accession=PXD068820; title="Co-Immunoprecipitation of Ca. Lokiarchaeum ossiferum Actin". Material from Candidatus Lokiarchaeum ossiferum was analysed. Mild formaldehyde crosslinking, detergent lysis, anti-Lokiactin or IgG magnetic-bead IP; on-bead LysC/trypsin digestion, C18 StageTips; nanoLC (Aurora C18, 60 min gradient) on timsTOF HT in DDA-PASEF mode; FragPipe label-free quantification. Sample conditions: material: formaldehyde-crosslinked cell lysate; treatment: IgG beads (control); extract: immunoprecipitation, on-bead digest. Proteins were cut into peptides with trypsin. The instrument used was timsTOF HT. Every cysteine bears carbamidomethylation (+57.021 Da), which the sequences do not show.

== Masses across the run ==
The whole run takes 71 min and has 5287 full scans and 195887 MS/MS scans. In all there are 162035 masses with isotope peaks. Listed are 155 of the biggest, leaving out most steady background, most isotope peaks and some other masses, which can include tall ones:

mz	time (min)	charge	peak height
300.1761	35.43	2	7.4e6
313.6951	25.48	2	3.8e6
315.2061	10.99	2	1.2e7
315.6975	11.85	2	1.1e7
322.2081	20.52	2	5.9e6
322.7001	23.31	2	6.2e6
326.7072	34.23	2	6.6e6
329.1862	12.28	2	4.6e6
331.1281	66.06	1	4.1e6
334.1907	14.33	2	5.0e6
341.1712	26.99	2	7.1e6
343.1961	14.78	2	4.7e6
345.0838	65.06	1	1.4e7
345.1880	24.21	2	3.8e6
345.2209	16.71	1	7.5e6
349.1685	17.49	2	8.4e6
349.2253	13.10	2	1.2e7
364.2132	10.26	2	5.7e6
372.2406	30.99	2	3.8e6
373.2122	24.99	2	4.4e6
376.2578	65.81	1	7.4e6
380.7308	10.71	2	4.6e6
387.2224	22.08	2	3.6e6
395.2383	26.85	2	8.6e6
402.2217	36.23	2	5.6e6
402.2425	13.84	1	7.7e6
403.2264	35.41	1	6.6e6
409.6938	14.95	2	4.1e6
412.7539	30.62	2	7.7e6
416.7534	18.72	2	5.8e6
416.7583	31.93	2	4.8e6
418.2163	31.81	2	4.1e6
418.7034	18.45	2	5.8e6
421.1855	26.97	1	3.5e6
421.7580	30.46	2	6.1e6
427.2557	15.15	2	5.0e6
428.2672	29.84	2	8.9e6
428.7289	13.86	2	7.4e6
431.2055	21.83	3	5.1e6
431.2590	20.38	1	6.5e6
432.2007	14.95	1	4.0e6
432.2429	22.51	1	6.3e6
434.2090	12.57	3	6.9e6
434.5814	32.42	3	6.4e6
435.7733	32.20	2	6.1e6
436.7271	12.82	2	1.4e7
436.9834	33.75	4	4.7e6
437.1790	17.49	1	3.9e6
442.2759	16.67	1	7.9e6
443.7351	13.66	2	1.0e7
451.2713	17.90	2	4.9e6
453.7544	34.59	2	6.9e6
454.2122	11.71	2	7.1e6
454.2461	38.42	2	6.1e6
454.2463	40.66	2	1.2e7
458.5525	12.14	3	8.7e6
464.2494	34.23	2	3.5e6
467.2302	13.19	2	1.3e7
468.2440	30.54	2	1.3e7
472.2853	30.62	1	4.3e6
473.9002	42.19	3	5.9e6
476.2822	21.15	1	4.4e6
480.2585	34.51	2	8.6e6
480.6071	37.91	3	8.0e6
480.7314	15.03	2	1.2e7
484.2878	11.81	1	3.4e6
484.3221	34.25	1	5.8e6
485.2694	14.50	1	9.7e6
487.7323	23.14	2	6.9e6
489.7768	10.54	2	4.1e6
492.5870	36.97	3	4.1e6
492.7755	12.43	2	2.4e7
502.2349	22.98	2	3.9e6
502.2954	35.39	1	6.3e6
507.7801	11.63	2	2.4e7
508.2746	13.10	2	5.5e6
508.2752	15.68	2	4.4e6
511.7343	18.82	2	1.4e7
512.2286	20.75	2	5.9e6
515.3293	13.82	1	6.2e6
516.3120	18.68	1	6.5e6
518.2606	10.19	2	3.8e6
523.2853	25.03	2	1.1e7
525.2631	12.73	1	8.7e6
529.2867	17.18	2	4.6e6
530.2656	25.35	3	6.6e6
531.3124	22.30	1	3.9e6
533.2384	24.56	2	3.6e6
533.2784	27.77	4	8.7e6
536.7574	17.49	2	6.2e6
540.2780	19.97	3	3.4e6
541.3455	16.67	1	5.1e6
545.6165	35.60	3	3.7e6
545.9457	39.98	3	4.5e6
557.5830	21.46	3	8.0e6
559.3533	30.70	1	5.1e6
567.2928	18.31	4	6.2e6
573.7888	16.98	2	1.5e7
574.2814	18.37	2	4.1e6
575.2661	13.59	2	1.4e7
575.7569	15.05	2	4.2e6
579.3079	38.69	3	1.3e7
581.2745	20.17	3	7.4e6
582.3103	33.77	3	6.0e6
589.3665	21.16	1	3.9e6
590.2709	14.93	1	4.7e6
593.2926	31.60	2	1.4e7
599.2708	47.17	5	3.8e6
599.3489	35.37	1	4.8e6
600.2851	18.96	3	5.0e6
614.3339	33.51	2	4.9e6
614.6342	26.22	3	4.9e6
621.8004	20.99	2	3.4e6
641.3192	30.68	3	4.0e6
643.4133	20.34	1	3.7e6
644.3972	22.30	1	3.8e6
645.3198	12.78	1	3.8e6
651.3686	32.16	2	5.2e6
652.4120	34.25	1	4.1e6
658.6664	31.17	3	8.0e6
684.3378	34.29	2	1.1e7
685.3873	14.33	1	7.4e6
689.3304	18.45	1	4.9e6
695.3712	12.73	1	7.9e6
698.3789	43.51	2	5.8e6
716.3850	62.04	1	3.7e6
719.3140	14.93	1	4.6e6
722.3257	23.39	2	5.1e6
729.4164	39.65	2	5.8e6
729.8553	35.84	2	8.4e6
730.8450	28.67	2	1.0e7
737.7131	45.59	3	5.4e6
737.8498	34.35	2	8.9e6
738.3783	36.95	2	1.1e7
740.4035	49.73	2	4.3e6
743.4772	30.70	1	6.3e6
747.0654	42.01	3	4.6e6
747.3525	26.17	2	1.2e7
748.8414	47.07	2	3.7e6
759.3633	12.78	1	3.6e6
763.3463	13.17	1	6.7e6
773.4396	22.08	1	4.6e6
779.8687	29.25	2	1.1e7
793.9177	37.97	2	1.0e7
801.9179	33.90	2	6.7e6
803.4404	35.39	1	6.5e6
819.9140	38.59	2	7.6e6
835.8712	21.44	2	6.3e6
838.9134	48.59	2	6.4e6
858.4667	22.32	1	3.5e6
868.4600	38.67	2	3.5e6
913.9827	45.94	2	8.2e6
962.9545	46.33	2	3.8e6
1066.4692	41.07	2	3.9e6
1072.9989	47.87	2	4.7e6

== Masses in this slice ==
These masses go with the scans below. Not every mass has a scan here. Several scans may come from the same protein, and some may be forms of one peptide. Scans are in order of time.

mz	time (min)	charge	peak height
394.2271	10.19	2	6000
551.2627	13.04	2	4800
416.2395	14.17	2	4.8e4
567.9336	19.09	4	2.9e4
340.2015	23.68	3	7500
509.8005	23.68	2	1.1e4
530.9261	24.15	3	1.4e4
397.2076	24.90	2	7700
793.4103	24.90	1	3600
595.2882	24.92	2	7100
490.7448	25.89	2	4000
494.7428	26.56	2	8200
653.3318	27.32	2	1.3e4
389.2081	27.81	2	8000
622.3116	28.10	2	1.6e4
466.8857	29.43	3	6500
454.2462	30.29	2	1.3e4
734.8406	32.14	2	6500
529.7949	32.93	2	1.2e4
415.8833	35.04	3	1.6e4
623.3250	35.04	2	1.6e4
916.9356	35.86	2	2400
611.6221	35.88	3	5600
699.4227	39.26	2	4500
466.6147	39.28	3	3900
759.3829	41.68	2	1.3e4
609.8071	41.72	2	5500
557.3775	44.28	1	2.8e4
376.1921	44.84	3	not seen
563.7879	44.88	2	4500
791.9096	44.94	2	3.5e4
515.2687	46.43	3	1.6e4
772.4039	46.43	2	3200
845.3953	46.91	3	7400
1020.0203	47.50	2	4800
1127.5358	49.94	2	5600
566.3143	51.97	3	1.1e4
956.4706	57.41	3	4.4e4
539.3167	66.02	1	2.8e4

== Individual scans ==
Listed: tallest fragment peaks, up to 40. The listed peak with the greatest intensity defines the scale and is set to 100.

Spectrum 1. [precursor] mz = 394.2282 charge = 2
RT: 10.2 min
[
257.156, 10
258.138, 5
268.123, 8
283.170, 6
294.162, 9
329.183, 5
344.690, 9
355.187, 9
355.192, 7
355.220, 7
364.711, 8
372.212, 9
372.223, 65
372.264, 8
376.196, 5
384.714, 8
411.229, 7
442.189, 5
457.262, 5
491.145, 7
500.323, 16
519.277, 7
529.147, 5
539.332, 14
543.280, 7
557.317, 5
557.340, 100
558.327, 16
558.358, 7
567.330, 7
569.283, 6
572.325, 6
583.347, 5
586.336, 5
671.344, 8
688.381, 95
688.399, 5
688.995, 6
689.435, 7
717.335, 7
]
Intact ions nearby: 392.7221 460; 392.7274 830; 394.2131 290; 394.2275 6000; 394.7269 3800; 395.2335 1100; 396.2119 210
Fragment annotation:
y3 +PQK: 372.223
y4 +K: 500.323
y5 +G: 557.340
y6 +M: 688.381
y6²⁺: 344.690
y3-NH3: 355.192
y6-NH3: 671.344
Peptide: VMGKPQK
Confidence: fairly confident
From: Iron-sulfur cluster carrier protein (NEF87_003277, A0ABY6HVV8)

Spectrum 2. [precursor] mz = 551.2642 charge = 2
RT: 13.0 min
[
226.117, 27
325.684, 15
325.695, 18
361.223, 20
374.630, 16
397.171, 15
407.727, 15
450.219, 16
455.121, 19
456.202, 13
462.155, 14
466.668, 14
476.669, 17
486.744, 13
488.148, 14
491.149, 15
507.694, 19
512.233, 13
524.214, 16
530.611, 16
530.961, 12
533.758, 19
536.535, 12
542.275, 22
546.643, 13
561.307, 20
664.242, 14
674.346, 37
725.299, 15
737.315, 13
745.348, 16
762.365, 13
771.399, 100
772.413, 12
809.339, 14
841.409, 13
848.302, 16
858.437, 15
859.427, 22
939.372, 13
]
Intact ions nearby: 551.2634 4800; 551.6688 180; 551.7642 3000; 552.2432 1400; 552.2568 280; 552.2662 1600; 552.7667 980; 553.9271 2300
Fragment annotation:
y6: 674.346
y7 +P: 771.399
y8 +S: 858.437
y9²⁺ +N: 486.744
y8-NH3: 841.409
b5-H2O: 524.214
Peptide: ENSPNEAVNK
Confidence: fairly confident
From: Zinc-ribbon domain-containing protein (NEF87_004026, A0ABY6HW44)

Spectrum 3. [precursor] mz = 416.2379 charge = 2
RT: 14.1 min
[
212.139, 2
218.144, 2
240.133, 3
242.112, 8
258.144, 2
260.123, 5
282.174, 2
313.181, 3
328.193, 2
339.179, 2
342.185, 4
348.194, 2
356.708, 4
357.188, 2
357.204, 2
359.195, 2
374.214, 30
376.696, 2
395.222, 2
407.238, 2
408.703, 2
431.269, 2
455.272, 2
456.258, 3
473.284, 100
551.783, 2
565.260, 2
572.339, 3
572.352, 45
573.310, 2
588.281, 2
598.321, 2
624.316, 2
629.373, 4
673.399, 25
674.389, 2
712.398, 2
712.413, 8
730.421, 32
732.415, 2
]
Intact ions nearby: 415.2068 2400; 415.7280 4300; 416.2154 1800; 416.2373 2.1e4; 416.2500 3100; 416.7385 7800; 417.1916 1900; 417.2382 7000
Fragment annotation:
y3 +AQR: 374.214
y4 +V: 473.284
y5 +V: 572.352
y6 +T: 673.399
y7 +G: 730.421
b3 +TGT: 260.123
b4 +V: 359.195
y3-NH3: 357.188
y4-H2O: 455.272
y4-NH3: 456.258
y7-H2O: 712.413
y7-H2O²⁺: 356.708
y7-NH3²⁺: 357.204
b3-H2O: 242.112
int. GTV-H2O: 240.133
int. GTV: 258.144
Peptide: TGTVVAQR
Confidence: confident
From: Large ribosomal subunit protein eL21 (rpl21e, A0ABY6HTB8)

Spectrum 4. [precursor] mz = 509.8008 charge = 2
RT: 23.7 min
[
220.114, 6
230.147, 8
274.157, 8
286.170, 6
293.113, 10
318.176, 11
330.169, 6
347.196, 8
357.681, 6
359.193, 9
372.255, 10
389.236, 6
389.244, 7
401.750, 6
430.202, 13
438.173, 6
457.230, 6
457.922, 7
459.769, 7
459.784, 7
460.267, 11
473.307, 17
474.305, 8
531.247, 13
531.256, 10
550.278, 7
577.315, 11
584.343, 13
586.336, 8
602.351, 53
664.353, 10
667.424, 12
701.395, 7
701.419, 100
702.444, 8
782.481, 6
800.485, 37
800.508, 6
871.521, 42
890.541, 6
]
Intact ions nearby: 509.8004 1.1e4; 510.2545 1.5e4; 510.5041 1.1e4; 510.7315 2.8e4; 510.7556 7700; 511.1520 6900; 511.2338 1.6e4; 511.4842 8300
Fragment annotation:
y3 +KPK: 372.255
y4 +T: 473.307
y5 +E: 602.351
y6 +V: 701.419
y7 +V: 800.485
y8 +A: 871.521
b3 +FAV: 318.176
y5-H2O: 584.343
y7-H2O: 782.481
int. TK: 230.147
int. ETK: 359.193
Peptide: FAVVETKPK
Confidence: confident
From: VCP-like ATPase (NEF87_005018, A0ABY6HYW3)

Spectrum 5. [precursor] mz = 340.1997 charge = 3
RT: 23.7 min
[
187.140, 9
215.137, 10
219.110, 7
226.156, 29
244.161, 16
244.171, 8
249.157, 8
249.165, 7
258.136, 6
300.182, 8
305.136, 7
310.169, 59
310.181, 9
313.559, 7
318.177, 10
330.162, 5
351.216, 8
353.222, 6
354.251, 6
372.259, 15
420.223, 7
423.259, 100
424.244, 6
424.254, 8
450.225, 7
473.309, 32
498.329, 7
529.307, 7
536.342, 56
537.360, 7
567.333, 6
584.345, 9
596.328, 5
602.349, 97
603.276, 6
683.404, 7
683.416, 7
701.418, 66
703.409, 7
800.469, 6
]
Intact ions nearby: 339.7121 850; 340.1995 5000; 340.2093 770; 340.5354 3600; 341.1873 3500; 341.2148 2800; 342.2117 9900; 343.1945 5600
The same neutral mass as scan 4, at another charge and at about the same time. The peaks in common include that scan's b3, y3, y4, y5 and y6.
Fragment annotation:
y2 +PK: 244.161
y3 +K: 372.259
y4 +T: 473.309
y5 +E: 602.349
y6 +V: 701.418
y6²⁺: 351.216
b2 +FA: 219.110
b3 +V: 318.177
y2-H2O: 226.156
y3-H2O: 354.251
y5-H2O: 584.345
y6-H2O: 683.404
Peptide: FAVVETKPK
Confidence: confident
From: VCP-like ATPase (NEF87_005018, A0ABY6HYW3)

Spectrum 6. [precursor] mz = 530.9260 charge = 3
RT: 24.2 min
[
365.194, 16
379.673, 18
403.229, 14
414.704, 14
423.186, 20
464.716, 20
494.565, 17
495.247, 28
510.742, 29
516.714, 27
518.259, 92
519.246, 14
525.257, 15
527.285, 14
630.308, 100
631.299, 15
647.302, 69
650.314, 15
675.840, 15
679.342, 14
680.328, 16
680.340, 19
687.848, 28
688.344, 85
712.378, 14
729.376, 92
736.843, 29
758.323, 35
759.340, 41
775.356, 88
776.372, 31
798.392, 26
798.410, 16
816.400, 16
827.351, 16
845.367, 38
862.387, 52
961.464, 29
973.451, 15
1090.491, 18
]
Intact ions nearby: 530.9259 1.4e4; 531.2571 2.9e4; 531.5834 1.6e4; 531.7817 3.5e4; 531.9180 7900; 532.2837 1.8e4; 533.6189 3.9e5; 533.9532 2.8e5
Fragment annotation:
y3 +IDR: 403.229
y4 +D: 518.259
y5 +E: 647.302
y6 +Q: 775.356
y7 +S: 862.387
y8 +V: 961.464
y9 +E: 1090.491
y12²⁺ +GKV: 687.848
b6: 630.308
b7 +V: 729.376
b7²⁺: 365.194
b8 +S: 816.400
y6-NH3: 758.323
y6-NH3²⁺: 379.673
y7-NH3: 845.367
y7-NH3²⁺: 423.186
y12-NH3²⁺: 679.342
y13-NH3²⁺: 736.843
b8-H2O: 798.392
precursor-NH3³⁺: 525.257
Peptide: TDGKVEVSQEDIDR
Confidence: confident
From: Iron-sulfur cluster carrier protein (NEF87_003277, A0ABY6HVV8)

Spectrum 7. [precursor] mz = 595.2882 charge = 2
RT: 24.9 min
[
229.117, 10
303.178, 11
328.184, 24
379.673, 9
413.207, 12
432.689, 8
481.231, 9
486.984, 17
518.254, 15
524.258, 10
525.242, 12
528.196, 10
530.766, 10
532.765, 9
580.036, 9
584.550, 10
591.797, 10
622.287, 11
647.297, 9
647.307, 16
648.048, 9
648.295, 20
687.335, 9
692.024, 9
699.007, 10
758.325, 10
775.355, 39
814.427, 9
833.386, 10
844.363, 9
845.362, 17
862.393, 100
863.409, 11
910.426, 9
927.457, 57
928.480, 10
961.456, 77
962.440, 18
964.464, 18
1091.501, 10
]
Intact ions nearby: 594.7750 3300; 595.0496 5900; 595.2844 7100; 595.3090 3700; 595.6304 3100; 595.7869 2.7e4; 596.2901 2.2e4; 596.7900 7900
Compared with scan 6, the neutral mass is about 401.19 Da lighter. Shared peaks include scan 6's y4, y5, y6, y7 and y8. Shifted by that mass: scan 6's b6 to 229.117 (b2 here), b7 to 328.184 (b3 here).
Fragment annotation:
y4: 518.254
y5 +E: 647.297
y6 +Q: 775.355
y7 +S: 862.393
y8 +V: 961.456
y8²⁺: 481.231
b2 +VE: 229.117
b3 +V: 328.184
y6-NH3: 758.325
y7-NH3: 845.362
Peptide: VEVSQEDIDR
Confidence: confident
From: Iron-sulfur cluster carrier protein (NEF87_003277, A0ABY6HVV8)

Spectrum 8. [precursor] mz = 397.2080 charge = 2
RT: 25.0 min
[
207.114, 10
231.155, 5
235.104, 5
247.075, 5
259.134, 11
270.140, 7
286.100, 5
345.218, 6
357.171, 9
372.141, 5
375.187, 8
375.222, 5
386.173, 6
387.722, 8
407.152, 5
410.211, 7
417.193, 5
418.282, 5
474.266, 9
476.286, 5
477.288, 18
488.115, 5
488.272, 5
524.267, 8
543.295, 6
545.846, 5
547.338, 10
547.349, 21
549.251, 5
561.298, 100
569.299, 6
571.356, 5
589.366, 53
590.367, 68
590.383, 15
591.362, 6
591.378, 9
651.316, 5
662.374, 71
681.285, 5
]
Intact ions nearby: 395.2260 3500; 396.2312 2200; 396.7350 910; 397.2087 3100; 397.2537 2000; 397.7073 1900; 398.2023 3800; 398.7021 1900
Fragment annotation:
y5: 547.349
y6 +D: 662.374
b2 +MD: 247.075
Peptide: MDTSVIK
Confidence: fairly confident
From: VCP-like ATPase (NEF87_005018, A0ABY6HYW3)

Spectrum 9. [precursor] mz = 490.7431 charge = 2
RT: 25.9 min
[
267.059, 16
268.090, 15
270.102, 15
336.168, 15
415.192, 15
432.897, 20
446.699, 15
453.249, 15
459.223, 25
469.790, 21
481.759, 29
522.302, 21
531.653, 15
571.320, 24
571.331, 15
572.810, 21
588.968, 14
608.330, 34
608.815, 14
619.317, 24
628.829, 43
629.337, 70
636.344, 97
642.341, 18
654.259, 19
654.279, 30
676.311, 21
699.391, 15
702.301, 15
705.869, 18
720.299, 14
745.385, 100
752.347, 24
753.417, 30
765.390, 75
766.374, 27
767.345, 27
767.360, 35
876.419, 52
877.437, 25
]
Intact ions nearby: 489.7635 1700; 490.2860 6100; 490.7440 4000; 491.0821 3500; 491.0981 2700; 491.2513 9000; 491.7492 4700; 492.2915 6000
Fragment annotation:
y4: 522.302
y5 +N: 636.344
y6 +E: 765.390
y5-NH3: 619.317
b6-NH3: 702.301
Peptide: NTENFISR
Confidence: leaning
From: Transcription regulator TrmB N-terminal domain-containing protein (NEF87_000448, A0ABY6HLH3), if the peptide is right

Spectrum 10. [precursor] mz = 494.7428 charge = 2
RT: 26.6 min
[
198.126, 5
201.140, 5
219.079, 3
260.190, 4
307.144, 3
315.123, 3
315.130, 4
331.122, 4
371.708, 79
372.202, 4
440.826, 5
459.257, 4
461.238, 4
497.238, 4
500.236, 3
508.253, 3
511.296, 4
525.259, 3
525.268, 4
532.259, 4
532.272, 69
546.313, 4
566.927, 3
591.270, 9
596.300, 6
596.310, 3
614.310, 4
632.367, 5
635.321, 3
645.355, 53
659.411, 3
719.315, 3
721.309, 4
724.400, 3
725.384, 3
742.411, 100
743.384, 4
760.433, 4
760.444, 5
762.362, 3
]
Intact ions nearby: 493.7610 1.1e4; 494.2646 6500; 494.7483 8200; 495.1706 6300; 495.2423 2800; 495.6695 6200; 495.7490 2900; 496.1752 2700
Fragment annotation:
y4: 461.238
y5 +A: 532.272
y6 +L: 645.355
y7 +P: 742.411
y7²⁺: 371.708
y7-H2O: 724.400
y7-NH3: 725.384
a2: 219.079
int. AEN: 315.130
int. PLAEN: 525.268
int. PLAENA: 596.300
Peptide: DMPLAENAK
Confidence: confident
From: VCP-like ATPase (NEF87_005018, A0ABY6HYW3)

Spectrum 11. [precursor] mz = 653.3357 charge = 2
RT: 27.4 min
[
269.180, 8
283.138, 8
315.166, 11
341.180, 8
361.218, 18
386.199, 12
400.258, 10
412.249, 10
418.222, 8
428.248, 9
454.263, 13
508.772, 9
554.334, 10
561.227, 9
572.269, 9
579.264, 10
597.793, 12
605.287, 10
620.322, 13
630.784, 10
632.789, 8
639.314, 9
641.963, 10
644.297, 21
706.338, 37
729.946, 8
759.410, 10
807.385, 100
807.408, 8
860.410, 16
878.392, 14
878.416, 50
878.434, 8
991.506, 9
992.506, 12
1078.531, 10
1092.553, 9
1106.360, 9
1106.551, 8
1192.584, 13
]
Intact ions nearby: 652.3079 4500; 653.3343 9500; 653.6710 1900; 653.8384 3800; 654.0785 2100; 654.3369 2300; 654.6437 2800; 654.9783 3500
Fragment annotation:
y3 +VSR: 361.218
y5 +ED: 605.287
y6 +T: 706.338
y7 +T: 807.385
y8 +A: 878.416
y9 +L: 991.506
y11 +SN: 1192.584
b3 +ISN: 315.166
b4 +L: 428.248
y8-H2O: 860.410
a4: 400.258
Peptide: ISNLATTEDVSR
Confidence: confident
From: Zinc-ribbon domain-containing protein (NEF87_004026, A0ABY6HW44)

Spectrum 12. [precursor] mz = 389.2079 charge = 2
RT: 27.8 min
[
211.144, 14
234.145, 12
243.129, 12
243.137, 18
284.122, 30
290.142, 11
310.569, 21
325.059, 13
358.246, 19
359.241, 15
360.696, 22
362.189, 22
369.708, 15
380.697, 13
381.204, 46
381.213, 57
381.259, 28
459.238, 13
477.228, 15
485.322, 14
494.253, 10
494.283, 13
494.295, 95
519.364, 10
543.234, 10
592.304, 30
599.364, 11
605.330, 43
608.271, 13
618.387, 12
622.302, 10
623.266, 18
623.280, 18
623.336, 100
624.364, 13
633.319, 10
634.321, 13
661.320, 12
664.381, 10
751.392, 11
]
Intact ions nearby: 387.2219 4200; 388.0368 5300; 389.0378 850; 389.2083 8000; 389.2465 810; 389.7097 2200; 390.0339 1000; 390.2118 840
Fragment annotation:
y2 +SK: 234.145
y3 +F: 381.213
y4 +I: 494.295
y5 +E: 623.336
y6²⁺ +P: 360.696
b3 +GPE: 284.122
y5-H2O: 605.330
precursor-NH3²⁺: 380.697
Peptide: GPEIFSK
Confidence: confident
From: VCP-like ATPase (NEF87_005018, A0ABY6HYW3)

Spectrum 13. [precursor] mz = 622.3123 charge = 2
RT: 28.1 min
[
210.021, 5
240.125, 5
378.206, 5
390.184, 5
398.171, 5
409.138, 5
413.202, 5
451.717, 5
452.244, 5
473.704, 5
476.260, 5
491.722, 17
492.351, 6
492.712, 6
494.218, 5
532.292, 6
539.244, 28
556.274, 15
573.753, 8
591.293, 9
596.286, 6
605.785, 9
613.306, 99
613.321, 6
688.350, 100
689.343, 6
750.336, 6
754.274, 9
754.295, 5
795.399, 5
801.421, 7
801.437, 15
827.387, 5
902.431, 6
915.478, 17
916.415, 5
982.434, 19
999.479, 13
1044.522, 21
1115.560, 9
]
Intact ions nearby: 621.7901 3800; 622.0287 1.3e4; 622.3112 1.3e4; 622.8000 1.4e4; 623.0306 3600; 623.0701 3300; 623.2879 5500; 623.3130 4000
Fragment annotation:
y5: 591.293
y6 +P: 688.350
y7 +L: 801.437
y8 +N: 915.478
y9 +E: 1044.522
y10 +A: 1115.560
b5: 556.274
b5-NH3: 539.244
b7-H2O: 750.336
precursor-H2O²⁺: 613.306
int. PDVT: 413.202
Peptide: QAENLPDVTEK
Confidence: confident
From: Uncharacterized protein (NEF87_004636, A0ABY6HYD1)

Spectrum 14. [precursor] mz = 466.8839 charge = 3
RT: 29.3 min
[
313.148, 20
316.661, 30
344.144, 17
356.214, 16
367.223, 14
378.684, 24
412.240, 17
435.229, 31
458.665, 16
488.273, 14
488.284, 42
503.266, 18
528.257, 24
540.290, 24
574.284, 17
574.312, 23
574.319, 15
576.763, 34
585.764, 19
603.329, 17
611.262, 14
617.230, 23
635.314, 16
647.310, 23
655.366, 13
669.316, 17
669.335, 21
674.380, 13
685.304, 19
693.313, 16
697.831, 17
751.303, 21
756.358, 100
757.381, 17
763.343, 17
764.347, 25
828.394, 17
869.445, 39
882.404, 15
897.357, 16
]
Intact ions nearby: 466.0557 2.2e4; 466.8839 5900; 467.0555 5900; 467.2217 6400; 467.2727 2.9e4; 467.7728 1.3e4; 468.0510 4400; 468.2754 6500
Fragment annotation:
y4: 540.290
y5 +E: 669.335
y6 +S: 756.358
y6²⁺: 378.684
y7 +I: 869.445
y7²⁺: 435.229
y9²⁺ +GE: 528.257
y10²⁺ +D: 585.764
b3 +DLD: 344.144
y10-H2O²⁺: 576.763
Peptide: DLDGEISEEHVR
Confidence: confident
From: GTP-binding protein (NEF87_004402, A0ABY6HZ16)

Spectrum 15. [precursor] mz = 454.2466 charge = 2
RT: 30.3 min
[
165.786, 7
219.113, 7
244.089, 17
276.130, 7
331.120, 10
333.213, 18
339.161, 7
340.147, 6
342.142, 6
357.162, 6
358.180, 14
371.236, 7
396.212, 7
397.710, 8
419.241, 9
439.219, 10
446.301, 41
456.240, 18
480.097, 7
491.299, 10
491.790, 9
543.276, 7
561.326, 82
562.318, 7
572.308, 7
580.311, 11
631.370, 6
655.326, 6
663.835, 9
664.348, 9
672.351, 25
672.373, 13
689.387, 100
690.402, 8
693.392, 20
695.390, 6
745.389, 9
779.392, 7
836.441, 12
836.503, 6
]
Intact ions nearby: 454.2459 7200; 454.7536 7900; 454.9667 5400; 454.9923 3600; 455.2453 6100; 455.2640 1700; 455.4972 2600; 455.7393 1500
Fragment annotation:
y3 +VSK: 333.213
y4 +I: 446.301
y5 +D: 561.326
y6 +Q: 689.387
y7 +F: 836.441
b2 +AF: 219.113
y6-NH3: 672.351
Peptide: AFQDIVSK
Confidence: confident
From: Iron-sulfur cluster carrier protein (NEF87_003277, A0ABY6HVV8)

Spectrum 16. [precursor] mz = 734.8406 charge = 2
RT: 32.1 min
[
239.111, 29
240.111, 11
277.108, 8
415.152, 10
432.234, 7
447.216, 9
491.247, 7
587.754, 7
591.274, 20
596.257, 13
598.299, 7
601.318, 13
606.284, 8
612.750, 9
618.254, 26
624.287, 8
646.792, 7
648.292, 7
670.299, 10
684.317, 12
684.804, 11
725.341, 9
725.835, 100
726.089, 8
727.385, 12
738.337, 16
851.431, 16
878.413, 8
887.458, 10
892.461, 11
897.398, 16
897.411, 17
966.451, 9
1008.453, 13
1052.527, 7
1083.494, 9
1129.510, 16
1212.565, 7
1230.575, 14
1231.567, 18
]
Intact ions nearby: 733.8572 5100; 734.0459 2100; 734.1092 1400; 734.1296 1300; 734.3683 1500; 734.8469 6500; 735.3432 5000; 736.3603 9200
Fragment annotation:
y5: 447.216
y7 +GS: 591.274
y8 +F: 738.337
y9 +L: 851.431
y10 +D: 966.451
y11 +Y: 1129.510
y12 +T: 1230.575
y13²⁺ +H: 684.317
b2 +TH: 239.111
b5 +TYD: 618.254
b7 +LF: 878.413
y12-H2O: 1212.565
precursor-H2O²⁺: 725.835
Peptide: THTYDLFGSGGGEK
Confidence: confident
From: Iron-sulfur cluster carrier protein (NEF87_003277, A0ABY6HVV8)

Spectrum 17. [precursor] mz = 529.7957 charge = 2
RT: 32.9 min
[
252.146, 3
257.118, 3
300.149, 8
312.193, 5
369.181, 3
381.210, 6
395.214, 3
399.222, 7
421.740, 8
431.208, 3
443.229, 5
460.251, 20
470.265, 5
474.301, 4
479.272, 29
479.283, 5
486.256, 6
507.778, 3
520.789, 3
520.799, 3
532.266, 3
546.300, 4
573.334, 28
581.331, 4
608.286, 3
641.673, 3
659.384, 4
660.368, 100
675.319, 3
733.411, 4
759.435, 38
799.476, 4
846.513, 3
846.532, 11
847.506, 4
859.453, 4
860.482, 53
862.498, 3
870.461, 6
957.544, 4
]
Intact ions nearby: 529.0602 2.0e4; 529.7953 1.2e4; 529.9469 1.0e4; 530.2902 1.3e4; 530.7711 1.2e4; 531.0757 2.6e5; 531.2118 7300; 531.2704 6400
Fragment annotation:
y4: 460.251
y5 +I: 573.334
y6 +S: 660.368
y7 +V: 759.435
y8 +T: 860.482
y9 +P: 957.544
y9²⁺: 479.272
b4: 399.222
b5 +S: 486.256
y4-NH3: 443.229
y8-H2O²⁺: 421.740
y9-H2O²⁺: 470.265
b4-H2O: 381.210
b6-H2O: 581.331
precursor-H2O²⁺: 520.789
Peptide: TPTVSIGEVR
Confidence: confident
From: VCP-like ATPase (NEF87_005018, A0ABY6HYW3)

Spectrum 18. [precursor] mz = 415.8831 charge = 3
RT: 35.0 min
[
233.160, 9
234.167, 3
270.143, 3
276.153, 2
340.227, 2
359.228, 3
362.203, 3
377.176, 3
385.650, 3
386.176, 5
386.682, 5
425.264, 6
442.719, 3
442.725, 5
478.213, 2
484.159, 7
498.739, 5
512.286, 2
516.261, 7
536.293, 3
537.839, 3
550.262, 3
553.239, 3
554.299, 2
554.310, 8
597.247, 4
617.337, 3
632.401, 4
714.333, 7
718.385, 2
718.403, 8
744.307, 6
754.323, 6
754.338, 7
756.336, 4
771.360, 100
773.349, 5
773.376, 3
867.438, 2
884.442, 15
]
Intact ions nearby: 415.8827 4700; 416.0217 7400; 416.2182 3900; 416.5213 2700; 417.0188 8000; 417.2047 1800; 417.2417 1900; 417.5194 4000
Fragment annotation:
y3 +HIR: 425.264
y4 +E: 554.299
y5 +C: 714.333
y6 +G: 771.360
y6²⁺: 386.176
y7 +I: 884.442
y7²⁺: 442.725
y8²⁺ +F: 516.261
b3 +TIF: 362.203
y4-H2O: 536.293
y6-NH3: 754.323
y6-H2O²⁺: 377.176
int. FIGC: 478.213
int. GCEH: 484.159
Peptide: TIFIGCEHIR
Confidence: confident
From: Large ribosomal subunit protein eL21 (rpl21e, A0ABY6HTB8)

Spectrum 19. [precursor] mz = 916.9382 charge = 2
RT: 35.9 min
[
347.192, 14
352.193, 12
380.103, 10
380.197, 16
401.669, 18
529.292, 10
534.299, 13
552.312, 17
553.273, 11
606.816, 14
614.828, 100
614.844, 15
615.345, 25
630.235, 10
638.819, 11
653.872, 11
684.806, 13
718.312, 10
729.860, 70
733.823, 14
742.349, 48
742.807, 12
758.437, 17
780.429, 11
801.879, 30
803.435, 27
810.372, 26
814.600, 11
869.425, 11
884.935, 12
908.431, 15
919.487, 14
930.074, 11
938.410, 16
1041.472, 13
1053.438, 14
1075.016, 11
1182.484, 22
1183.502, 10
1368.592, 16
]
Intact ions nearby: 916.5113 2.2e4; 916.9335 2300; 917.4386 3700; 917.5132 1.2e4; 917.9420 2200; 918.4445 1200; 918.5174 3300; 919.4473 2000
Fragment annotation:
y8: 938.410
y9 +D: 1053.438
y10 +E: 1182.484
y12 +SV: 1368.592
y12²⁺: 684.806
b3 +ITH: 352.193
b5 +LS: 552.312
b7 +VE: 780.429
b5-H2O: 534.299
precursor-NH3²⁺: 908.431
Peptide: ITHLSVEDSSEEDIMK
Confidence: fairly confident
From: Uncharacterized protein (NEF87_004636, A0ABY6HYD1)

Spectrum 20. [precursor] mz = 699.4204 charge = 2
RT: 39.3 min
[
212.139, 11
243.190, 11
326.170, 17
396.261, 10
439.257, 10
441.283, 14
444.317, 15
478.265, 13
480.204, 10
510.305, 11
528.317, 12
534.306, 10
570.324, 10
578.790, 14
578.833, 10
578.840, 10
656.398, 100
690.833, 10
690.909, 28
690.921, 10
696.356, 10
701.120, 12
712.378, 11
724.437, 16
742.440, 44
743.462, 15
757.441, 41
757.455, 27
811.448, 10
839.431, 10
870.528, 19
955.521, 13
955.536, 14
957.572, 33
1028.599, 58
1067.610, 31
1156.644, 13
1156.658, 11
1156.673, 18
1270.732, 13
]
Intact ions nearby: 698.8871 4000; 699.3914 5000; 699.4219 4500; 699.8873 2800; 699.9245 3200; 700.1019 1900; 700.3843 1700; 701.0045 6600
Fragment annotation:
y4: 444.317
y6 +PD: 656.398
y7 +T: 757.441
y8 +L: 870.528
y9 +S: 957.572
y10 +A: 1028.599
y11 +Q: 1156.658
y11²⁺: 578.833
b4: 441.283
b5 +S: 528.317
b7 +LT: 742.440
b10 +PDL: 1067.610
b10²⁺: 534.306
y11-NH3²⁺: 570.324
b5-H2O: 510.305
b7-H2O: 724.437
precursor-NH3²⁺: 690.909
int. PDL: 326.170
int. PDLI: 439.257
Peptide: KIQASLTPDLIAK
Confidence: confident
From: VCP-like ATPase (NEF87_005018, A0ABY6HYW3)

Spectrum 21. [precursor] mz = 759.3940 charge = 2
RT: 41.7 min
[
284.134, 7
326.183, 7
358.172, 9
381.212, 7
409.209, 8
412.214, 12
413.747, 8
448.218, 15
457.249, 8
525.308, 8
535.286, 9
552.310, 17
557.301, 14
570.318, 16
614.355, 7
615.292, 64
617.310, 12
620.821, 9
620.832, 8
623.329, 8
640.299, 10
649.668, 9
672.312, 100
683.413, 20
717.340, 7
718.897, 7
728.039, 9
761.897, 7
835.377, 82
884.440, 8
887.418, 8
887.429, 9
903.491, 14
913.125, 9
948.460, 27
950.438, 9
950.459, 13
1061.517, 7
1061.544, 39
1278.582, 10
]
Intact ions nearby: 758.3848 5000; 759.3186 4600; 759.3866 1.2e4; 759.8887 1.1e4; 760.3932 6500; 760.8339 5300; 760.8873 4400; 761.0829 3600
Fragment annotation:
y6: 615.292
y7 +G: 672.312
y8 +Y: 835.377
y9 +L: 948.460
y10 +L: 1061.544
b4: 358.172
b6 +VL: 570.318
b7 +L: 683.413
b9 +YG: 903.491
b6-H2O: 552.310
Peptide: SVNGVLLYGPPGCGK
Confidence: fairly confident
From: VCP-like ATPase (NEF87_005018, A0ABY6HYW3)

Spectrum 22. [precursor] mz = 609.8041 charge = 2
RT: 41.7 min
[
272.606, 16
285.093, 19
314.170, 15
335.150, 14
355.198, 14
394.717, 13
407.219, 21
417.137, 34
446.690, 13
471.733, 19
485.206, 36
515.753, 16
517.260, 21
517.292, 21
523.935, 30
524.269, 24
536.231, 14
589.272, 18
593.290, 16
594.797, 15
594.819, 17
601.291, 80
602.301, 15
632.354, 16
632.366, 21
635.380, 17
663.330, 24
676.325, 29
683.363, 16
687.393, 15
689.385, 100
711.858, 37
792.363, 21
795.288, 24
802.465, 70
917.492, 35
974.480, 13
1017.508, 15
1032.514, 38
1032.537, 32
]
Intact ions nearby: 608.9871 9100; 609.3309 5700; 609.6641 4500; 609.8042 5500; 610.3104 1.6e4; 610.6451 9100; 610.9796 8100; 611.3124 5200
Fragment annotation:
y6: 632.366
y7 +G: 689.385
y8 +I: 802.465
y9 +D: 917.492
y10 +D: 1032.514
b3 +WDD: 417.137
precursor-NH3²⁺: 601.291
Peptide: WDDIGGLESVK
Confidence: confident
From: VCP-like ATPase (NEF87_005018, A0ABY6HYW3)

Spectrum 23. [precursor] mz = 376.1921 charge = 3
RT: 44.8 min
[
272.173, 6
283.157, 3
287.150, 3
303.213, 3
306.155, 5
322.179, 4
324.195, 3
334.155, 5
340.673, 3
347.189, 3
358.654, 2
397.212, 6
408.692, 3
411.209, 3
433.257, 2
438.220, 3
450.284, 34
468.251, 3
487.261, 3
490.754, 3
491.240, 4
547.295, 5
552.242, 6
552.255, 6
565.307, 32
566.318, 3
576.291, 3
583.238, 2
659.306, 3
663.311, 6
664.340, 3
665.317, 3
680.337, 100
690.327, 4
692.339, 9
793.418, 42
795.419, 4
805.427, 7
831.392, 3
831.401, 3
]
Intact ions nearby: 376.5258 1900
Fragment annotation:
y2 +RK: 303.213
y3 +F: 450.284
y4 +D: 565.307
y4²⁺: 283.157
y5 +D: 680.337
y5²⁺: 340.673
y6 +I: 793.418
y6²⁺: 397.212
b2 +FW: 334.155
y3-NH3: 433.257
y4-H2O: 547.295
y5-NH3: 663.311
a2: 306.155
Peptide: FWIDDFRK
Confidence: confident
From: GTP-binding protein (NEF87_004402, A0ABY6HZ16)

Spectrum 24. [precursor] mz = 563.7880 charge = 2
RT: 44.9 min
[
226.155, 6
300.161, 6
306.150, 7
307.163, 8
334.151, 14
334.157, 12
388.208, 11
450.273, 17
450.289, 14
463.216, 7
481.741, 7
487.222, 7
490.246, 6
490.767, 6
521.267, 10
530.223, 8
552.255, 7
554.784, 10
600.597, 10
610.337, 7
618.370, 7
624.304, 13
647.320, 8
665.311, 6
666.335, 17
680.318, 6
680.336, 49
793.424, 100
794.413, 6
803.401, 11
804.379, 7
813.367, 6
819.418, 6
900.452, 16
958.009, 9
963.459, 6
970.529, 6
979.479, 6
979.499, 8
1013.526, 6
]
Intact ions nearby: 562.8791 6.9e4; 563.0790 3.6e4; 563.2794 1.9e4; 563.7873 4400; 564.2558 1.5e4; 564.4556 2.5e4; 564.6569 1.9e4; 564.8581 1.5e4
The same neutral mass as scan 23, at another charge and at about the same time. The peaks in common include that scan's b2, y3, y5 and y6.
Fragment annotation:
y3 +FRK: 450.289
y5 +DD: 680.336
y6 +I: 793.424
y7 +W: 979.499
y7²⁺: 490.246
b2 +FW: 334.157
y6-H2O²⁺: 388.208
y7-NH3²⁺: 481.741
precursor-H2O²⁺: 554.784
int. WIDD: 530.223
Peptide: FWIDDFRK
Confidence: fairly confident
From: GTP-binding protein (NEF87_004402, A0ABY6HZ16)

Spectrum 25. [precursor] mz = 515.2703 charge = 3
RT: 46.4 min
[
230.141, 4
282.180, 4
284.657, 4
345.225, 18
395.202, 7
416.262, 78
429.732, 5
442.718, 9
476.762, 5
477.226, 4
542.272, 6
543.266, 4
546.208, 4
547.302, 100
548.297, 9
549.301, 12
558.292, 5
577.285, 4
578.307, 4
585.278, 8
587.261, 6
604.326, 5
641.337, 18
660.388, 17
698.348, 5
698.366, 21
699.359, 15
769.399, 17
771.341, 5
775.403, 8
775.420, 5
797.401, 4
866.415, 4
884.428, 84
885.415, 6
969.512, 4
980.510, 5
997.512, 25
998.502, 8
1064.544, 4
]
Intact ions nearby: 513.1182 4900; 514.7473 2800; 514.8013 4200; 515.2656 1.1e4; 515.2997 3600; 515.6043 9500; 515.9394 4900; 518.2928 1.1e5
Fragment annotation:
y3 +VAR: 345.225
y4 +A: 416.262
y5 +M: 547.302
y6 +L: 660.388
y7 +D: 775.420
b4: 395.202
b5 +F: 542.272
b6 +V: 641.337
b7 +G: 698.366
b8 +A: 769.399
b9 +D: 884.428
b9²⁺: 442.718
b10 +L: 997.512
b9-H2O: 866.415
a10: 969.512
Peptide: LSHGFVGADLMAVAR
Confidence: confident
From: VCP-like ATPase (NEF87_005018, A0ABY6HYW3)

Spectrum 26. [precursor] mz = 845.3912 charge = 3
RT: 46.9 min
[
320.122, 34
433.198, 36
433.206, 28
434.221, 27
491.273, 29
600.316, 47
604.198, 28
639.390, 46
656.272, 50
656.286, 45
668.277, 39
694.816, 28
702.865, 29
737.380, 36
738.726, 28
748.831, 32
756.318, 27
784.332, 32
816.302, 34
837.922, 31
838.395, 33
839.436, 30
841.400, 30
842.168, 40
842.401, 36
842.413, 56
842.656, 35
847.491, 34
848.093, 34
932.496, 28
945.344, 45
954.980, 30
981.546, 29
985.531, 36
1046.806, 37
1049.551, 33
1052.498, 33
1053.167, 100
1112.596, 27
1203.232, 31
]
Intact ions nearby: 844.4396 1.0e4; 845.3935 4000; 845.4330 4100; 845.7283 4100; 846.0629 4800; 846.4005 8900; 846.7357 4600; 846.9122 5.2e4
Fragment annotation:
y5: 656.286
y6 +C: 816.302
y7 +E: 945.344
y11²⁺: 668.277
b6: 639.390
b9 +VEN: 981.546
b9²⁺: 491.273
b10 +M: 1112.596
b11²⁺ +S: 600.316
Peptide: RNVVGIVENMSGFSVECPDCHK
Confidence: fairly confident
From: Iron-sulfur cluster carrier protein (NEF87_003277, A0ABY6HVV8)

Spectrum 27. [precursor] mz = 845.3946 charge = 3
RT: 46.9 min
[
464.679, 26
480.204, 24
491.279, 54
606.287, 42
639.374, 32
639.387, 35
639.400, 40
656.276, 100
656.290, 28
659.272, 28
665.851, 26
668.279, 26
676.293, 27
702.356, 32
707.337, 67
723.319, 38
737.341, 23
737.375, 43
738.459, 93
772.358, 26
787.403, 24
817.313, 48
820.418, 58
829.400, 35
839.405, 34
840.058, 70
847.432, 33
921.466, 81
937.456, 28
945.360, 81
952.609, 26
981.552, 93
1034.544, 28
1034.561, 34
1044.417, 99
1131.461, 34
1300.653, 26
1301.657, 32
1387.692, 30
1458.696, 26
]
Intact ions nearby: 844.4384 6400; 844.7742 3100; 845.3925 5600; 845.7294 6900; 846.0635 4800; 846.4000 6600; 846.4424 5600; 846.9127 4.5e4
Same precursor as scan 26 and at about the same time. The peaks in common include that scan's b6, b9, b9²⁺, y5, y7 and y11²⁺.
Fragment annotation:
y5: 656.276
y7 +EC: 945.360
y8 +V: 1044.417
y9 +S: 1131.461
y11²⁺ +GF: 668.279
b6: 639.400
b7 +V: 738.459
b9 +EN: 981.552
b9²⁺: 491.279
b13²⁺: 702.356
y11-H2O²⁺: 659.272
b14-NH3²⁺: 737.375
Peptide: RNVVGIVENMSGFSVECPDCHK
Confidence: fairly confident
From: Iron-sulfur cluster carrier protein (NEF87_003277, A0ABY6HVV8)

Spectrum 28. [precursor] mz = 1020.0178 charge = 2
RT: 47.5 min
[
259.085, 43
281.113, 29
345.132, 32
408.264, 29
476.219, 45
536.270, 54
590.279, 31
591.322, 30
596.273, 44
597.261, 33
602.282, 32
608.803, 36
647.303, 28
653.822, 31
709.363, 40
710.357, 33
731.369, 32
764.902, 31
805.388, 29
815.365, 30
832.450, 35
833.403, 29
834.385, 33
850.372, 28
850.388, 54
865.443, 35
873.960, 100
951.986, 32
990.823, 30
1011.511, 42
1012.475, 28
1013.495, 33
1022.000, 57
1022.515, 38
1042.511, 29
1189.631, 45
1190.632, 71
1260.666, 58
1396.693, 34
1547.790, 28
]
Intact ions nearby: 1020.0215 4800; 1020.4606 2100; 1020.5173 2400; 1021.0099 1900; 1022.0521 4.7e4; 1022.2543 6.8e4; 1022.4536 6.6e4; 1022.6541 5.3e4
Fragment annotation:
y5: 596.273
y6 +I: 709.363
y8 +GV: 865.443
y11 +PNL: 1189.631
y12 +A: 1260.666
y17²⁺: 873.960
b8: 850.388
y15-H2O²⁺: 764.902
b6-H2O: 647.303
precursor-NH3²⁺: 1011.511
Peptide: EYSIATNAPNLGVITSTCK
Confidence: fairly confident
From: Exosome complex component Csl4 (NEF87_001958, A0ABY6HQ78)

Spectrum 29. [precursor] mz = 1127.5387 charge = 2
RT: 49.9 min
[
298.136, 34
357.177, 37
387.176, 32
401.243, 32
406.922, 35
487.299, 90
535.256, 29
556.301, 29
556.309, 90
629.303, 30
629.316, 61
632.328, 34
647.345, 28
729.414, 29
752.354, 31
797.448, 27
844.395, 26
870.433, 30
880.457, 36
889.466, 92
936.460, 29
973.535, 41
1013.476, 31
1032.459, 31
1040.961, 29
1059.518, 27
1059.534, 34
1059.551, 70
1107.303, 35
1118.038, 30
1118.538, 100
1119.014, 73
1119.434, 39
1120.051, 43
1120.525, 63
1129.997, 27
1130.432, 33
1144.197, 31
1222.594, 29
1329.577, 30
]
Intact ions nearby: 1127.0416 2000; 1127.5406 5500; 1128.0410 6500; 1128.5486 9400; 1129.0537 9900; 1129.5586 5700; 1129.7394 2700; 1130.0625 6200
Fragment annotation:
y4: 487.299
y6 +LE: 729.414
y10: 1059.551
y11 +Y: 1222.594
y19²⁺: 1013.476
b6: 629.316
b8 +NT: 844.395
b10 +MG: 1032.459
b3-H2O: 298.136
precursor-H2O²⁺: 1118.538
precursor-NH3²⁺: 1119.014
int. LEN: 357.177
Peptide: LDSIAENTMGYSGADLENVVR
Confidence: fairly confident
From: VCP-like ATPase (NEF87_005018, A0ABY6HYW3)

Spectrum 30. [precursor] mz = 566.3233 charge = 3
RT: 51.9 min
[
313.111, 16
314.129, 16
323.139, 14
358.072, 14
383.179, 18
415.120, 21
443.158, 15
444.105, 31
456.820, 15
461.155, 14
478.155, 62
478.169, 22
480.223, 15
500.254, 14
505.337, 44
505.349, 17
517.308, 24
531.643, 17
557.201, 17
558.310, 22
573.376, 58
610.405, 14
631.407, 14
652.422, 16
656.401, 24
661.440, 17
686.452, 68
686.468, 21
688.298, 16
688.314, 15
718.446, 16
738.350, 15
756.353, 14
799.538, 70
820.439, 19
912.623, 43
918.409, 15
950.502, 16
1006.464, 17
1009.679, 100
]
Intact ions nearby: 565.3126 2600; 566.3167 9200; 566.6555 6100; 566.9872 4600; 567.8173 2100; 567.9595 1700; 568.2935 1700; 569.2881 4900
Fragment annotation:
y5: 573.376
y6 +L: 686.452
y7 +I: 799.538
y8 +I: 912.623
y8²⁺: 456.820
y9 +P: 1009.679
y9²⁺: 505.337
y11²⁺ +PI: 610.405
y13²⁺ +DT: 718.446
b4: 478.155
b6 +PI: 688.298
y12-NH3²⁺: 652.422
b3-CH4SO: 313.111
b5-H2O: 557.201
Peptide: NM[Oxidation]DTPIPIILLANKK
Confidence: confident
From: GTP-binding protein (NEF87_004402, A0ABY6HZ16)

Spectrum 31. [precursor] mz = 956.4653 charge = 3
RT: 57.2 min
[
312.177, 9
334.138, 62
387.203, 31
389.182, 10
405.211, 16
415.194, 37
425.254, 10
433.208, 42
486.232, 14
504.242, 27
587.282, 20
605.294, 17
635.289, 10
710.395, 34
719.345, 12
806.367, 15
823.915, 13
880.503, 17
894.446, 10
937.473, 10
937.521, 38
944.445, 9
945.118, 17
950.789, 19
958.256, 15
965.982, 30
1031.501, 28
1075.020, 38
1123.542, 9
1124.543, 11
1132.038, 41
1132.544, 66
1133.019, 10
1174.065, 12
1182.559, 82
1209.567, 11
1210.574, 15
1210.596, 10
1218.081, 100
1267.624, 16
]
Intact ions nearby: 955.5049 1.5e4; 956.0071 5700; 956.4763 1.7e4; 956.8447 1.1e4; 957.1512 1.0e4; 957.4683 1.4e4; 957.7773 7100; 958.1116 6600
Fragment annotation:
y2 +HR: 312.177
y6: 710.395
y8 +GL: 880.503
y9 +G: 937.521
y17²⁺: 937.473
y18²⁺ +G: 965.982
y19²⁺ +M: 1031.501
y20²⁺ +S: 1075.020
y21²⁺ +N: 1132.038
y22²⁺ +T: 1182.559
y23²⁺ +A: 1218.081
y24²⁺ +V: 1267.624
b3 +EGF: 334.138
b4 +V: 433.208
b5 +A: 504.242
b6 +T: 605.294
b7 +N: 719.345
b8 +S: 806.367
y21-NH3²⁺: 1123.542
y22-NH3²⁺: 1174.065
y23-NH3²⁺: 1209.567
b4-H2O: 415.194
b5-H2O: 486.232
b6-H2O: 587.282
a4: 405.211
precursor-NH3³⁺: 950.789
y21²⁺ 13C: 1132.544
Peptide: EGFVATNSMGDITTYDDIGGLGEVIHR
Confidence: confident
From: VCP-like ATPase (NEF87_005018, A0ABY6HYW3)

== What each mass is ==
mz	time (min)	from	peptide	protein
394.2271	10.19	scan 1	VMGKPQK	Iron-sulfur cluster carrier protein (A0ABY6HVV8)
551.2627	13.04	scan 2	ENSPNEAVNK	Zinc-ribbon domain-containing protein (A0ABY6HW44)
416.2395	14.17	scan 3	TGTVVAQR	rpl21e
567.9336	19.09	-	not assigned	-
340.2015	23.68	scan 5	FAVVETKPK	VCP-like ATPase (A0ABY6HYW3)
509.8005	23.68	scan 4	FAVVETKPK	VCP-like ATPase (A0ABY6HYW3)
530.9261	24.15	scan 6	TDGKVEVSQEDIDR	Iron-sulfur cluster carrier protein (A0ABY6HVV8)
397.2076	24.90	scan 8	MDTSVIK	VCP-like ATPase (A0ABY6HYW3)
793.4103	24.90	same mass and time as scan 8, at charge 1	MDTSVIK	VCP-like ATPase (A0ABY6HYW3)
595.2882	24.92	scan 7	VEVSQEDIDR	Iron-sulfur cluster carrier protein (A0ABY6HVV8)
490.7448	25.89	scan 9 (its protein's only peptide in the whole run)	NTENFISR (uncertain)	Transcription regulator TrmB N-terminal domain-containing protein (A0ABY6HLH3), if the peptide is right (rests on one peptide)
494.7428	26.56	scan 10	DMPLAENAK	VCP-like ATPase (A0ABY6HYW3)
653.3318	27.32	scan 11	ISNLATTEDVSR	Zinc-ribbon domain-containing protein (A0ABY6HW44)
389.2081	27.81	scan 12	GPEIFSK	VCP-like ATPase (A0ABY6HYW3)
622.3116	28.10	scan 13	QAENLPDVTEK	Uncharacterized protein (A0ABY6HYD1)
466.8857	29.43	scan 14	DLDGEISEEHVR	GTP-binding protein (A0ABY6HZ16)
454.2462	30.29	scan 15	AFQDIVSK	Iron-sulfur cluster carrier protein (A0ABY6HVV8)
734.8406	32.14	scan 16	THTYDLFGSGGGEK	Iron-sulfur cluster carrier protein (A0ABY6HVV8)
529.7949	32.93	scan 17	TPTVSIGEVR	VCP-like ATPase (A0ABY6HYW3)
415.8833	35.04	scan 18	TIFIGCEHIR	rpl21e
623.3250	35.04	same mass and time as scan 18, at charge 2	TIFIGCEHIR	rpl21e
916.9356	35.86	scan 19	ITHLSVEDSSEEDIMK	Uncharacterized protein (A0ABY6HYD1)
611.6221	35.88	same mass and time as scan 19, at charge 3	ITHLSVEDSSEEDIMK	Uncharacterized protein (A0ABY6HYD1)
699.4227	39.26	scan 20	KIQASLTPDLIAK	VCP-like ATPase (A0ABY6HYW3)
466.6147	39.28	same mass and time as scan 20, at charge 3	KIQASLTPDLIAK	VCP-like ATPase (A0ABY6HYW3)
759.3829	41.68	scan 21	SVNGVLLYGPPGCGK	VCP-like ATPase (A0ABY6HYW3)
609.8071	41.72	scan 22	WDDIGGLESVK	VCP-like ATPase (A0ABY6HYW3)
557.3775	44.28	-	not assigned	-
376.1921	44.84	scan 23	FWIDDFRK	GTP-binding protein (A0ABY6HZ16)
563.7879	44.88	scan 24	FWIDDFRK	GTP-binding protein (A0ABY6HZ16)
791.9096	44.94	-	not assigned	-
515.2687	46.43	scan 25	LSHGFVGADLMAVAR	VCP-like ATPase (A0ABY6HYW3)
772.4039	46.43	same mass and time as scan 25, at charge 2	LSHGFVGADLMAVAR	VCP-like ATPase (A0ABY6HYW3)
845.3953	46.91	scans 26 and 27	RNVVGIVENMSGFSVECPDCHK	Iron-sulfur cluster carrier protein (A0ABY6HVV8)
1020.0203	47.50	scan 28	EYSIATNAPNLGVITSTCK	Exosome complex component Csl4 (A0ABY6HQ78)
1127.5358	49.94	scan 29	LDSIAENTMGYSGADLENVVR	VCP-like ATPase (A0ABY6HYW3)
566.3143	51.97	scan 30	NM[Oxidation]DTPIPIILLANKK	GTP-binding protein (A0ABY6HZ16)
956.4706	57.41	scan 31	EGFVATNSMGDITTYDDIGGLGEVIHR	VCP-like ATPase (A0ABY6HYW3)
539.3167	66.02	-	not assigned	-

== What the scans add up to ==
- Scans 1, 6, 7, 15, 16, 26 and 27: 6 peptides of Iron-sulfur cluster carrier protein (NEF87_003277, A0ABY6HVV8). These scans cover residues 2-22, 204-239 and 280-287 of its 293 residues.
- Scans 2 and 11: 2 peptides of Zinc-ribbon domain-containing protein (NEF87_004026, A0ABY6HW44). These scans cover residues 177-186 and 202-213 of its 381 residues.
- Scans 3 and 18: 2 peptides of Large ribosomal subunit protein eL21 (rpl21e, A0ABY6HTB8). These scans cover residues 62-69 and 85-94 of its 107 residues.
- Scans 4, 5, 8, 10, 12, 17, 20, 21, 22, 25, 29 and 31: 11 peptides of VCP-like ATPase (NEF87_005018, A0ABY6HYW3). These scans cover residues 30-36, 162-180, 195-221, 408-422, 481-491, 515-529, 549-555, 670-678, 681-701 and 729-741 of its 767 residues.
- Scans 13 and 19: 2 peptides of Uncharacterized protein (NEF87_004636, A0ABY6HYD1). These scans cover residues 270-285 and 306-316 of its 369 residues.
- Scans 14, 23, 24 and 30: 3 peptides of GTP-binding protein (NEF87_004402, A0ABY6HZ16). These scans cover residues 105-139 of its 183 residues.